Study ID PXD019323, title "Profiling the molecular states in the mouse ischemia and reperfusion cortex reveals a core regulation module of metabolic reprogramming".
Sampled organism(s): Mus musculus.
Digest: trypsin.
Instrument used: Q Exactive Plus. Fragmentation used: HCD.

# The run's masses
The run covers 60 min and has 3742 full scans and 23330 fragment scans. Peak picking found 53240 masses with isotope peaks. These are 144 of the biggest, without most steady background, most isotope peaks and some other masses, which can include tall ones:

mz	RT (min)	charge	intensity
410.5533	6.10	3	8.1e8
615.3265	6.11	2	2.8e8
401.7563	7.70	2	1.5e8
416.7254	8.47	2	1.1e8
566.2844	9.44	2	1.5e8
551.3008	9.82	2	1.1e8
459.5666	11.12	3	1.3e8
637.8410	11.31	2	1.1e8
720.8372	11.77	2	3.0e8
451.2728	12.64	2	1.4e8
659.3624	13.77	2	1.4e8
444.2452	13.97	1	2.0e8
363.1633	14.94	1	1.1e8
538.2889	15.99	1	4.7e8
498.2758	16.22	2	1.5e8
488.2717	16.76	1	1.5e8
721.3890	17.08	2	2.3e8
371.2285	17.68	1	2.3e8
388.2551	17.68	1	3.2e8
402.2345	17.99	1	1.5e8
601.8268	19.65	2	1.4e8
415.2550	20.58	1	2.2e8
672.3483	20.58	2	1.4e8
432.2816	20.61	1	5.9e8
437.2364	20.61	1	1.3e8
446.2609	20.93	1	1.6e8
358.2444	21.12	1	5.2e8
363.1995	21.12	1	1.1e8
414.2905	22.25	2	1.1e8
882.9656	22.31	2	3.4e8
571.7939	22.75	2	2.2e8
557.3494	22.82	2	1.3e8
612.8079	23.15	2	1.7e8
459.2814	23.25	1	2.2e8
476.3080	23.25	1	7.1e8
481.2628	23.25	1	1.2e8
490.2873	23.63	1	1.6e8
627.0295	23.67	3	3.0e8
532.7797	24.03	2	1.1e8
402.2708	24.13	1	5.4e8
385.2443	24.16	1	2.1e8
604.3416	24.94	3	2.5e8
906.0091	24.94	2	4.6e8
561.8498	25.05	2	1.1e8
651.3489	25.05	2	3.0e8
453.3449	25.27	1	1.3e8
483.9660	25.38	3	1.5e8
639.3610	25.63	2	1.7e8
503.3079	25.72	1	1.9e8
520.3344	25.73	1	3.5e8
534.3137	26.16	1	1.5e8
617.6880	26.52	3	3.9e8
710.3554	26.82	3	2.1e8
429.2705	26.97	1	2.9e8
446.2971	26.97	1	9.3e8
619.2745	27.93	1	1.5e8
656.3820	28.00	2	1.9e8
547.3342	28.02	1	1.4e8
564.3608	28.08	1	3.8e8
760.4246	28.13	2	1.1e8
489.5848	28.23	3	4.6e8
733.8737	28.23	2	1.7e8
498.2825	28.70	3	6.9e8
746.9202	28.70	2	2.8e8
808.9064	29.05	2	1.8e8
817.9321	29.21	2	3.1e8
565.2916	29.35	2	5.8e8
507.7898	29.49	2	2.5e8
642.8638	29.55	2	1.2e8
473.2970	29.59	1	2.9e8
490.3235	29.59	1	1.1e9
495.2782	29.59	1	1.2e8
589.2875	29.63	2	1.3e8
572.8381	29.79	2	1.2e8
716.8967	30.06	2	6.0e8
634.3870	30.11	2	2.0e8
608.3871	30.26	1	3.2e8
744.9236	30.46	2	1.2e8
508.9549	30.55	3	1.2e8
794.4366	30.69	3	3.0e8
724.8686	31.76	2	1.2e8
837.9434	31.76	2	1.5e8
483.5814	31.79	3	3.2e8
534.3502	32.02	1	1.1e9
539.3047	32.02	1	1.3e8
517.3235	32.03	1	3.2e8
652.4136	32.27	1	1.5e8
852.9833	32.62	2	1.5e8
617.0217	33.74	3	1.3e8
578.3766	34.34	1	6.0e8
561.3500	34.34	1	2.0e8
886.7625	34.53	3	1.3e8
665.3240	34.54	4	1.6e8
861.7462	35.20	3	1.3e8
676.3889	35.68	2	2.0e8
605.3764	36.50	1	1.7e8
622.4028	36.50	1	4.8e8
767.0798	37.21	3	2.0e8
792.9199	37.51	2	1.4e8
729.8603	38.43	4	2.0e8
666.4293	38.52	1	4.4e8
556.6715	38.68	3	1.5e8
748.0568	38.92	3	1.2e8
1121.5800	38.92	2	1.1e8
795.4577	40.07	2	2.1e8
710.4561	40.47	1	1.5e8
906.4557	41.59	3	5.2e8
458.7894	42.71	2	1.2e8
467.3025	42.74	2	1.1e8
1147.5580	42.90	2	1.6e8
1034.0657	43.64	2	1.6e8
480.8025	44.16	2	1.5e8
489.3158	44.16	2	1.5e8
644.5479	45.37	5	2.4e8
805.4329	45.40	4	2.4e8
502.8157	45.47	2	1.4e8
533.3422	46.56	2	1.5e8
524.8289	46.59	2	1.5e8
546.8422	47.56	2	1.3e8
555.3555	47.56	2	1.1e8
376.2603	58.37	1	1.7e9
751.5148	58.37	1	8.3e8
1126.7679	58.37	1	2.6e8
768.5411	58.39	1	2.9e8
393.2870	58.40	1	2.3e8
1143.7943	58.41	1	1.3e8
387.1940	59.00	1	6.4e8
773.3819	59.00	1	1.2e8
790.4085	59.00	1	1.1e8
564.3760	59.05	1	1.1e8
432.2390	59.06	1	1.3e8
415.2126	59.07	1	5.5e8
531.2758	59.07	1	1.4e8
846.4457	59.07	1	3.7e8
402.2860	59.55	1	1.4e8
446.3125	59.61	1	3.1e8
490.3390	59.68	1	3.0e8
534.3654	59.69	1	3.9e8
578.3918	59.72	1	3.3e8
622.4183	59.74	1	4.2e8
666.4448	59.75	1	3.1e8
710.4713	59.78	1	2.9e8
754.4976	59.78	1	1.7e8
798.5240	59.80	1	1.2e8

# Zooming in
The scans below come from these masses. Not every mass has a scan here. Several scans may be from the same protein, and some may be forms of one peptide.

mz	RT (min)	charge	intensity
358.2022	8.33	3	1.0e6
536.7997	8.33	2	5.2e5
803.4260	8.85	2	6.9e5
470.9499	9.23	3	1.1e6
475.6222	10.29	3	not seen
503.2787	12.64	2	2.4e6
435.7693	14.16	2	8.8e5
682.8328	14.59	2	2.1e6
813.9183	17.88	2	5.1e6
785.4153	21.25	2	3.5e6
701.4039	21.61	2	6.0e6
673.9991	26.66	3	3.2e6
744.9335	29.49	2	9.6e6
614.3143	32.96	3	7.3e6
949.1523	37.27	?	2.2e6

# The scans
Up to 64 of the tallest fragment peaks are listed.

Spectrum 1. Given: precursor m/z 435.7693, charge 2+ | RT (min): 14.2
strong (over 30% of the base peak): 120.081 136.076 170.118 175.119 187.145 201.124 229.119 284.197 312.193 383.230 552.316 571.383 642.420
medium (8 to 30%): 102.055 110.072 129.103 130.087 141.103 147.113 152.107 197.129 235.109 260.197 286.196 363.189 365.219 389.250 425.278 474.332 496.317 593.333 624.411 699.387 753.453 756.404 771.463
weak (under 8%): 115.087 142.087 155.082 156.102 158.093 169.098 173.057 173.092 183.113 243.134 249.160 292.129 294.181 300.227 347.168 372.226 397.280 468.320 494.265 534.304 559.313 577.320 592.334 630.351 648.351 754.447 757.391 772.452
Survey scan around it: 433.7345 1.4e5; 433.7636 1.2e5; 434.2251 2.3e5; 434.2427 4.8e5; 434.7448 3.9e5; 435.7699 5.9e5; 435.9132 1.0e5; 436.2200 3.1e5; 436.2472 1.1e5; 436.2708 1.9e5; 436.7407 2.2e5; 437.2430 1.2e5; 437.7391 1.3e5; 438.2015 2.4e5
Assignment: VEAPK[+86.0368]LK
How sure: highly likely
Source protein: Neurofilament medium polypeptide (Nefm, P08553)
Peak annotations: immonium E = 102.055, y1-H2O = 129.103, y1-NH3 = 130.087, y1 = 147.113, a2 = 201.124, b2 = 229.119, y2 = 260.197, y4^2 = 286.196, internal APK[+86.0368] = 383.230, internal PK[+86.0368]L = 425.278, y3 = 474.332, internal APK[+86.0368]L = 496.317, y4 = 571.383, b5-H2O = 593.333, y5 = 642.420, y6-H2O = 753.453, y6 = 771.463

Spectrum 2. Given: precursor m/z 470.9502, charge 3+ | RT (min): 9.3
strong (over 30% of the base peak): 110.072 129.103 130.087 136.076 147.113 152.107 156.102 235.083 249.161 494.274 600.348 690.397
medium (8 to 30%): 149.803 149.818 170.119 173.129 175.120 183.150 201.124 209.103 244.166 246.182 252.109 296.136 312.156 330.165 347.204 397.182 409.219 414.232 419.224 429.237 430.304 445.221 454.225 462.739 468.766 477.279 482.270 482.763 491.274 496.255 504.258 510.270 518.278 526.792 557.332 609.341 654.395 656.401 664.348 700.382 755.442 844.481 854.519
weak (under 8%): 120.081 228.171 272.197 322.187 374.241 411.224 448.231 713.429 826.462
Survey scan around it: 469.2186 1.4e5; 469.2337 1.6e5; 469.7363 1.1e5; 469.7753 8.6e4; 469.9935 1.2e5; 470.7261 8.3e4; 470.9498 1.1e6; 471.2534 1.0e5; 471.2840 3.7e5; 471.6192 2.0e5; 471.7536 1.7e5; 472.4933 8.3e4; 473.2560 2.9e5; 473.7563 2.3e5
Assignment: K[+72.0211]VEKVTSHAIVK
How sure: highly likely
Source protein: Neurofilament medium polypeptide (Nefm, P08553)
Peak annotations: immonium H = 110.072, y1-H2O = 129.103, y1-NH3 = 130.087, y1 = 147.113, a1 = 173.129, y2-H2O = 228.171, y2 = 246.182, a2 = 272.197, internal SHA = 296.136, internal HAI = 322.187, internal TSHA = 397.182, internal SHAI = 409.219, b3-H2O = 411.224, b7-NH3^2 = 414.232, b3 = 429.237, y4 = 430.304, b8-H2O^2 = 482.270, b8-NH3^2 = 482.763, b8^2 = 491.274, b9-NH3^2 = 518.278, b9^2 = 526.792, b4 = 557.332, y6 = 654.395, b5 = 656.401, y7 = 755.442, b7-H2O = 826.462, b7 = 844.481, y8 = 854.519

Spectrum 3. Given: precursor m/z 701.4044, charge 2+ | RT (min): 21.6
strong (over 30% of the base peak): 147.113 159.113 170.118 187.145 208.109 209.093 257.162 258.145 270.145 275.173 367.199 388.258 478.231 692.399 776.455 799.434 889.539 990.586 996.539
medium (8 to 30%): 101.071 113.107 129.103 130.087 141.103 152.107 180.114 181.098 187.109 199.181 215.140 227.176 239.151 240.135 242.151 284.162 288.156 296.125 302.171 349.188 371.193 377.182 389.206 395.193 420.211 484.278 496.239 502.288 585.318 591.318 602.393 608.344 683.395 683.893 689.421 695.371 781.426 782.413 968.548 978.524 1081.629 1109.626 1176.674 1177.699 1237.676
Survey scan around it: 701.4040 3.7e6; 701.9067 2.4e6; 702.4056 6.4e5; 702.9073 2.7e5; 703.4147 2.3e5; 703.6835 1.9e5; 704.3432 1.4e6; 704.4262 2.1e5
Assignment: QPSVTISSK[+86.0368]IQK
How sure: highly likely
Source protein: Neurofilament medium polypeptide (Nefm, P08553)
Peak annotations: a1 = 101.071, y1-H2O = 129.103, y1-NH3 = 130.087, y1 = 147.113, internal SV-CO = 159.113, internal SV = 187.109, internal TI-CO = 187.145, b2-H2O = 208.109, b2-NH3 = 209.093, internal TI = 215.140, internal IQ = 242.151, y2-H2O = 257.162, y2-NH3 = 258.145, internal SVT-H2O = 270.145, y2 = 275.173, internal PSV = 284.162, internal SVT = 288.156, b3-NH3 = 296.125, internal SK[+86.0368] = 302.171, internal SSK[+86.0368]-H2O = 371.193, y3 = 388.258, internal SSK[+86.0368] = 389.206, b4-NH3 = 395.193, b5-NH3 = 496.239, internal ISSK[+86.0368] = 502.288, y4 = 602.393, b6-H2O = 608.344, y5 = 689.421, precursor-H2O^2 = 692.399, b7-H2O = 695.371, y6 = 776.455, b8-H2O = 782.413, y7 = 889.539, y8 = 990.586, b9-H2O = 996.539, b10-H2O = 1109.626, b11-H2O = 1237.676

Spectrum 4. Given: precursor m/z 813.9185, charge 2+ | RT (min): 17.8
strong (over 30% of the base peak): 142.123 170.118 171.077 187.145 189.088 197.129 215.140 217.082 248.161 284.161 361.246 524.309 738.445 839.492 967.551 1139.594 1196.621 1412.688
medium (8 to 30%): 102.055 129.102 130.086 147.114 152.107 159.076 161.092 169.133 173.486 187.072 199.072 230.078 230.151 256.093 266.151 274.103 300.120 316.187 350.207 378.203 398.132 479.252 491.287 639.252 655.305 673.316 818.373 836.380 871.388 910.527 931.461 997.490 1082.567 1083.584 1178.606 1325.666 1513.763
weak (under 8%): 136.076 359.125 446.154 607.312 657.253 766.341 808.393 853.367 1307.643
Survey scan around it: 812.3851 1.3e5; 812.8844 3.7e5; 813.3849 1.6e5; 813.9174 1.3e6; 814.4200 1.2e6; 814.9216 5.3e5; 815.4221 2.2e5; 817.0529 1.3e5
Assignment: ITSEGGDGATK[+86.0368]YITK
How sure: highly likely
Source protein: Neurofilament medium polypeptide (Nefm, P08553)
Peak annotations: immonium E = 102.055, y1-H2O = 129.102, y1-NH3 = 130.086, immonium Y = 136.076, y1 = 147.114, internal EG-CO = 159.076, internal TS-CO = 161.092, internal TS-H2O = 171.077, internal EG = 187.072, a2 = 187.145, internal TS = 189.088, b2-H2O = 197.129, internal SE-H2O = 199.072, b2 = 215.140, internal SE = 217.082, internal GGD = 230.078, y2-H2O = 230.151, y2 = 248.161, internal SEG-H2O = 256.093, internal SEG = 274.103, b3-H2O = 284.161, internal TK[+86.0368] = 316.187, internal K[+86.0368]Y-CO = 350.207, y3 = 361.246, internal K[+86.0368]Y = 378.203, internal TK[+86.0368]Y = 479.252, internal K[+86.0368]YI = 491.287, y4 = 524.309, y5 = 738.445, y6 = 839.492, b10-H2O = 871.388, y7 = 910.527, y8 = 967.551, y9 = 1082.567, y10 = 1139.594, y11-H2O = 1178.606, y11 = 1196.621, y12-H2O = 1307.643, y12 = 1325.666, y13 = 1412.688

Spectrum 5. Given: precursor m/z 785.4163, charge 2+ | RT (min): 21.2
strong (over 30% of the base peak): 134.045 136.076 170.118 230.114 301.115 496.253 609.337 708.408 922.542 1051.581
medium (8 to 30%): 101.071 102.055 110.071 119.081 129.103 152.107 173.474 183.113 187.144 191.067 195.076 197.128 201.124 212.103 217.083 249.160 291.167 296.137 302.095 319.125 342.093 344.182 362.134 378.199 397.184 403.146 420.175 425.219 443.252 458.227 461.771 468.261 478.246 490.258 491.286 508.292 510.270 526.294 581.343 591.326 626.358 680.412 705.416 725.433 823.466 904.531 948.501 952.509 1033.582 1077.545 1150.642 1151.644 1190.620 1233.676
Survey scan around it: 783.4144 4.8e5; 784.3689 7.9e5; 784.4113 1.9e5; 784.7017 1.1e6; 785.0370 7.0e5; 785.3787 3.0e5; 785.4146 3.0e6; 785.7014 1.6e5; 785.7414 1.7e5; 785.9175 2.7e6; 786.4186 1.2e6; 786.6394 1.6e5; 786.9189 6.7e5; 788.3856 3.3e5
Assignment: VTSHAIVK[+86.0368]EVTQGD
How sure: highly likely
Source protein: Neurofilament medium polypeptide (Nefm, P08553)
Peak annotations: immonium Q = 101.071, immonium E = 102.055, immonium H = 110.071, y1 = 134.045, b2-H2O = 183.113, y2 = 191.067, b2 = 201.124, internal TQ-H2O = 212.103, internal TQ = 230.114, internal SHA = 296.137, y3-H2O = 301.115, y3-NH3 = 302.095, y3 = 319.125, internal K[+86.0368]E = 344.182, internal TSHA = 397.184, y4-NH3 = 403.146, y4 = 420.175, b4 = 425.219, internal VK[+86.0368]E = 443.252, internal EVTQ = 458.227, b8^2 = 461.771, a5 = 468.261, b5-H2O = 478.246, b5 = 496.253, b9^2 = 526.294, a6 = 581.343, b6-H2O = 591.326, b6 = 609.337, b11^2 = 626.358, a7 = 680.412, b7 = 708.408, b8-H2O = 904.531, b8 = 922.542, b9 = 1051.581, b10 = 1150.642, b10 isotope = 1151.644, b11-H2O = 1233.676

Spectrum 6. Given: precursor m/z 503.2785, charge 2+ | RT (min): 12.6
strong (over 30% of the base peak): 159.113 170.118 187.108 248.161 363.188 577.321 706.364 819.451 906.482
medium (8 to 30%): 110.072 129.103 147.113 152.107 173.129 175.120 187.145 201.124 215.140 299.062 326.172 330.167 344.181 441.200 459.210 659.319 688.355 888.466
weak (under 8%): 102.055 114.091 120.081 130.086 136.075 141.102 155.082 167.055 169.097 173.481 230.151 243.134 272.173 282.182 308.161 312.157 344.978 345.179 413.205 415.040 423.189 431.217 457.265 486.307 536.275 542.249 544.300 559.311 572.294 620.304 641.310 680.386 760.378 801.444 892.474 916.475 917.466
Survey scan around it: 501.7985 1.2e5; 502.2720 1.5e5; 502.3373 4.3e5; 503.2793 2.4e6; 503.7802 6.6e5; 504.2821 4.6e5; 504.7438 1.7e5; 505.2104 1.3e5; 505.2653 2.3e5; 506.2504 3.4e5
Assignment: VSLEK[+86.0368]DTK
How sure: highly likely
Source protein: Neurofilament medium polypeptide (Nefm, P08553)
Peak annotations: immonium E = 102.055, y1-H2O = 129.103, y1-NH3 = 130.086, y1 = 147.113, a2 = 159.113, b2-H2O = 169.097, internal SL-CO = 173.129, b2 = 187.108, internal SL = 201.124, internal LE-CO = 215.140, y2-H2O = 230.151, internal LE = 243.134, y2 = 248.161, b3-H2O = 282.182, internal EK[+86.0368]-H2O = 326.172, internal K[+86.0368]D = 330.167, internal EK[+86.0368] = 344.181, y3-H2O = 345.179, y3 = 363.188, internal K[+86.0368]DT-H2O = 413.205, internal K[+86.0368]DT = 431.217, internal EK[+86.0368]D-H2O = 441.200, internal LEK[+86.0368] = 457.265, internal EK[+86.0368]D = 459.210, internal SLEK[+86.0368] = 544.300, y4-H2O = 559.311, internal LEK[+86.0368]D = 572.294, y4 = 577.321, y5-H2O = 688.355, y5 = 706.364, y6-H2O = 801.444, y6 = 819.451, y7-H2O = 888.466, y7 = 906.482

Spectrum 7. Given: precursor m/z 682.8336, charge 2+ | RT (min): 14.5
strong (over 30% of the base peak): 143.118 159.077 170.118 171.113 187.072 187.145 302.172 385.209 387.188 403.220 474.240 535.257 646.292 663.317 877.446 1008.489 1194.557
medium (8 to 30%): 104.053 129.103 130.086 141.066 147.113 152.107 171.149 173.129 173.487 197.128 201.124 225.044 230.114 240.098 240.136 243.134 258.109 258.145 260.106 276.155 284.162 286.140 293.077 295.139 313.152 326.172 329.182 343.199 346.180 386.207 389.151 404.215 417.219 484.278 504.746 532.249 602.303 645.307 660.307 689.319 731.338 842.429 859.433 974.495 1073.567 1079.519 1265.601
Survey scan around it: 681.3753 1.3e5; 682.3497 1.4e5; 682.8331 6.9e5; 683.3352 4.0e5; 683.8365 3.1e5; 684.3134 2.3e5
Assignment: VADAMK[+86.0368]QMQEK
How sure: highly likely
Source protein: Synaptic vesicle membrane protein VAT-1 homolog (Vat1, Q62465)
Peak annotations: immonium M = 104.053, y1-H2O = 129.103, y1-NH3 = 130.086, a2 = 143.118, y1 = 147.113, internal AD-CO = 159.077, b2 = 171.113, internal AD = 187.072, internal QE-CO = 230.114, internal QE-H2O = 240.098, internal QE = 258.109, a3 = 258.145, internal QM = 260.106, y2 = 276.155, b3 = 286.140, internal K[+86.0368]Q = 343.199, internal MK[+86.0368] = 346.180, y3-H2O = 386.207, y3-NH3 = 387.188, internal MQE = 389.151, y3 = 404.215, internal AMK[+86.0368] = 417.219, internal MK[+86.0368]Q = 474.240, y7^2 = 504.746, y4 = 535.257, y5-H2O = 645.307, y5-NH3 = 646.292, y5 = 663.317, y6-H2O = 859.433, y6 = 877.446, y7 = 1008.489, y8 = 1079.519, y9 = 1194.557, y10 = 1265.601

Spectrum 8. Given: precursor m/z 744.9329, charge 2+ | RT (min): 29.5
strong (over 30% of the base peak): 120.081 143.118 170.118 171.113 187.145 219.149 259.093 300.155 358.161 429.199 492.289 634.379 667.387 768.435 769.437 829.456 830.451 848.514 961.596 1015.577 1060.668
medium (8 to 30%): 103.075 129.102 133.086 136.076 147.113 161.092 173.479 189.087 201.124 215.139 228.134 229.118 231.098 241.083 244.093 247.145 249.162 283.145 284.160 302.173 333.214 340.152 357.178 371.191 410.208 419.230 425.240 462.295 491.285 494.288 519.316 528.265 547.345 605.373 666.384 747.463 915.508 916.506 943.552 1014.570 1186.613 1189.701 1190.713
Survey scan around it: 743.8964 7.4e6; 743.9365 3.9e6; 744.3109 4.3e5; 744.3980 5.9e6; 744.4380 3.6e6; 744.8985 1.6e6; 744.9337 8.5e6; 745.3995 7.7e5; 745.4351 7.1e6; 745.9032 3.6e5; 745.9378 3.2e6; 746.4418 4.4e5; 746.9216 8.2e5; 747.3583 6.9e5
Assignment: AVEEVITISK[+86.0368]SVK
How sure: highly likely
Source protein: Neurofilament medium polypeptide (Nefm, P08553)
Peak annotations: y1-H2O = 129.102, a2 = 143.118, y1 = 147.113, b2 = 171.113, internal TIS-H2O = 284.160, b3 = 300.155, internal TIS = 302.173, y3 = 333.214, internal VEE-H2O = 340.152, internal VEE = 358.161, b4 = 429.199, b5 = 528.265, y4 = 547.345, y5 = 634.379, y6 = 747.463, y7 = 848.514, y8 = 961.596, y9 = 1060.668, y10 = 1189.701, y10 isotope = 1190.713

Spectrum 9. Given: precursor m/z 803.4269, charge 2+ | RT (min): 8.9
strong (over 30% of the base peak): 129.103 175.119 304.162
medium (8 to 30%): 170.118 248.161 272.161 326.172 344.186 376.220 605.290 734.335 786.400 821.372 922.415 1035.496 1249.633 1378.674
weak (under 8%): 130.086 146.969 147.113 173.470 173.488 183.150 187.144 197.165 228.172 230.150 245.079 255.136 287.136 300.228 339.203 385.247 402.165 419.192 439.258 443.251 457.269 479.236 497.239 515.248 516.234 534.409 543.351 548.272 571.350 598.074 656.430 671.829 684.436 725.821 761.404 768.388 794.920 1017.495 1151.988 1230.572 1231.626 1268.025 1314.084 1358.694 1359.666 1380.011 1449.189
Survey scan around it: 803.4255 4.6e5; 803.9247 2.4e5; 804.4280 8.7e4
Assignment: KVEK[+86.0368]ITSEGGDGATK
How sure: highly likely
Source protein: Neurofilament medium polypeptide (Nefm, P08553)
Peak annotations: y1-H2O = 129.103, y1-NH3 = 130.086, y1 = 147.113, b2 = 228.172, y2-H2O = 230.150, y2 = 248.161, b3-H2O = 339.203, y4 = 376.220, internal EK[+86.0368]I-H2O = 439.258, internal VEK[+86.0368] = 443.251, internal EK[+86.0368]I = 457.269, a4 = 543.351, y6 = 548.272, b4 = 571.350, y7 = 605.290, b5 = 684.436, y8 = 734.335, precursor-NH3^2 = 794.920, y9 = 821.372, y10 = 922.415, y11-H2O = 1017.495, y11 = 1035.496, y12-H2O = 1231.626, y12 = 1249.633, b13 = 1358.694, y13 = 1378.674

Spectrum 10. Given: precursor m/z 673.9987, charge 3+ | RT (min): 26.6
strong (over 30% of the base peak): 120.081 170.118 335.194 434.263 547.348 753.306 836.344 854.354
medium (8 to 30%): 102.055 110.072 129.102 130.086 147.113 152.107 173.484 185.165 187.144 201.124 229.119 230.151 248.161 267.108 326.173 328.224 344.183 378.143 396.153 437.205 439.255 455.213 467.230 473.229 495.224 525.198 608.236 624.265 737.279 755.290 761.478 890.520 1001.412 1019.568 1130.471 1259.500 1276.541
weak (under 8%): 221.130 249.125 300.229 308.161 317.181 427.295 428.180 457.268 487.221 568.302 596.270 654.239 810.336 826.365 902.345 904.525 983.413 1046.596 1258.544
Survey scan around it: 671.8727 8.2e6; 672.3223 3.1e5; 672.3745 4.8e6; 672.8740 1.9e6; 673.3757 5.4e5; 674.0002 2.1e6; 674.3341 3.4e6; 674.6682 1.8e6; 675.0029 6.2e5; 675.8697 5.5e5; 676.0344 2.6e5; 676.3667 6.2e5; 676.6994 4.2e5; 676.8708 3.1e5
Assignment: VEEHEETFEEK[+86.0368]LVSTK
How sure: highly likely
Source protein: Neurofilament medium polypeptide (Nefm, P08553)
Peak annotations: immonium E = 102.055, immonium H = 110.072, immonium F = 120.081, y1-H2O = 129.102, y1-NH3 = 130.086, y1 = 147.113, a2 = 201.124, internal TF-CO = 221.130, b2 = 229.119, y2-H2O = 230.151, y2 = 248.161, internal TF = 249.125, internal EH = 267.108, internal K[+86.0368]L-CO = 300.229, y3-H2O = 317.181, internal EK[+86.0368]-H2O = 326.173, internal K[+86.0368]L = 328.224, y3 = 335.194, internal EK[+86.0368] = 344.183, internal EEH-H2O = 378.143, internal EEH = 396.153, internal K[+86.0368]LV = 427.295, y4 = 434.263, internal EK[+86.0368]L-H2O = 439.255, internal EEK[+86.0368]-H2O = 455.213, internal EK[+86.0368]L = 457.268, a4 = 467.230, internal EEK[+86.0368] = 473.229, b4 = 495.224, internal EEHE = 525.198, y5 = 547.348, a5 = 596.270, b5 = 624.265, b6 = 753.306, y6 = 761.478, a7 = 826.365, b7-H2O = 836.344, b7 = 854.354, y7 = 890.520, b8-H2O = 983.413, b8 = 1001.412, y8 = 1019.568, b9 = 1130.471, b10 = 1259.500

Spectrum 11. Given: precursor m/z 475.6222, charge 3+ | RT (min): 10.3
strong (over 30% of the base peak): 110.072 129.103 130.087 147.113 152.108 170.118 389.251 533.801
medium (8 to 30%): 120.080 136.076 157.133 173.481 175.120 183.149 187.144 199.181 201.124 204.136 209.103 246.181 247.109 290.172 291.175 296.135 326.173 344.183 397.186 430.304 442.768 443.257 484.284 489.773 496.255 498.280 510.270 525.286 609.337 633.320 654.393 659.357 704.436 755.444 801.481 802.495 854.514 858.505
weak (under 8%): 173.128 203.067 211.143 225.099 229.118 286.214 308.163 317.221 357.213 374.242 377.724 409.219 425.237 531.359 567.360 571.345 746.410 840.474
Against scan 2, the neutral mass is about 14.02 Da heavier. The peaks in common include that scan's y1, y2, y4, y6, y7 and y8. Moved by the same mass, divided by the ion's charge: that scan's b4 to 571.345, b7 to 858.505, b8^2 to 498.280, b9^2 to 533.801.
Assignment: KVEK[+86.0368]VTSHAIVK
How sure: about even
Close rivals: K[+86.0368]VEKVTSHAIVK - less likely
Source protein: Neurofilament medium polypeptide (Nefm, P08553)
Peak annotations (first sequence): immonium H = 110.072, y1-H2O = 129.103, y1-NH3 = 130.087, y1 = 147.113, b2-NH3 = 211.143, y2 = 246.181, internal SHA = 296.135, b3 = 357.213, b6-NH3^2 = 377.724, internal TSHA = 397.186, internal SHAI = 409.219, y4 = 430.304, b8-NH3^2 = 489.773, b8^2 = 498.280, b9-NH3^2 = 525.286, b9^2 = 533.801, y5 = 567.360, b4 = 571.345, y6 = 654.393, y7 = 755.444, b7-H2O = 840.474, y8 = 854.514, b7 = 858.505

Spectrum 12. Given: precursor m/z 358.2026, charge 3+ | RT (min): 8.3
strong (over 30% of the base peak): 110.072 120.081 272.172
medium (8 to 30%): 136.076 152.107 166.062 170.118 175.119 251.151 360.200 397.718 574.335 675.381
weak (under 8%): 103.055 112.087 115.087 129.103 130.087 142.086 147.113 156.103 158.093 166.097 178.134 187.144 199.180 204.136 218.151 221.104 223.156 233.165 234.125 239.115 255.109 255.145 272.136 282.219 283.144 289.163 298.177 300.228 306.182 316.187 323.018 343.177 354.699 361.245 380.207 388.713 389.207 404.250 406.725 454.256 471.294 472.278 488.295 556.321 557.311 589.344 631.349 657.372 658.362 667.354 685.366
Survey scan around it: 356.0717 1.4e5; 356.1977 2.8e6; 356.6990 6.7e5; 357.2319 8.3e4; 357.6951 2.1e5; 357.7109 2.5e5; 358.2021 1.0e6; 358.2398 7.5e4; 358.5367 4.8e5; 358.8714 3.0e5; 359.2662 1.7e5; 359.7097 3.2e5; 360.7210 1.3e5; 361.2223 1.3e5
Assignment: FIHTK[+86.0368]ANR
How sure: highly likely
Source protein: Neuroligin-3 (Nlgn3, Q8BYM5)
Peak annotations: immonium H = 110.072, immonium R-NH3 = 112.087, immonium F = 120.081, y1-NH3 = 158.093, y1 = 175.119, internal HT-H2O = 221.104, internal IH-CO = 223.156, a2 = 233.165, internal HT = 239.115, internal IH = 251.151, y2-NH3 = 272.136, y2 = 289.163, internal TK[+86.0368]-H2O = 298.177, internal TK[+86.0368] = 316.187, y3-NH3 = 343.177, y3 = 360.200, b3-H2O = 380.207, y6-H2O^2 = 397.718, y6^2 = 406.725, y7-H2O^2 = 454.256, y4-H2O = 556.321, y4-NH3 = 557.311, y4 = 574.335, y5-H2O = 657.372, y5 = 675.381

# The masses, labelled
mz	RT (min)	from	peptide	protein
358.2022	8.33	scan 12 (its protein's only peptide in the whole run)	FIHTK[+86.0368]ANR	Nlgn3 (rests on one peptide)
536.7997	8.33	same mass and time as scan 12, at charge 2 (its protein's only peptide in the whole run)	FIHTK[+86.0368]ANR	Nlgn3 (rests on one peptide)
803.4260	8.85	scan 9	KVEK[+86.0368]ITSEGGDGATK	Nefm
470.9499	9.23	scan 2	K[+72.0211]VEKVTSHAIVK	Nefm
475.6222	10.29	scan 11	KVEK[+86.0368]VTSHAIVK (site uncertain)	Nefm
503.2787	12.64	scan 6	VSLEK[+86.0368]DTK	Nefm
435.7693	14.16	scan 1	VEAPK[+86.0368]LK	Nefm
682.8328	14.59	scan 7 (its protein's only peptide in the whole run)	VADAMK[+86.0368]QMQEK	Vat1 (rests on one peptide)
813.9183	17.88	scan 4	ITSEGGDGATK[+86.0368]YITK	Nefm
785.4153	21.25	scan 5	VTSHAIVK[+86.0368]EVTQGD	Nefm
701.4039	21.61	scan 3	QPSVTISSK[+86.0368]IQK	Nefm
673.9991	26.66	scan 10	VEEHEETFEEK[+86.0368]LVSTK	Nefm
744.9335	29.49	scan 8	AVEEVITISK[+86.0368]SVK	Nefm
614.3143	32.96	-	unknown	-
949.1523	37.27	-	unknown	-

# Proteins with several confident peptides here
- Scans 1, 2, 3, 4, 5, 6, 8, 9, 10 and 11: 9 peptides of Neurofilament medium polypeptide (Nefm, P08553). These scans cover residues 426-437, 440-446, 675-695, 789-807 and 815-848 of its 848 residues.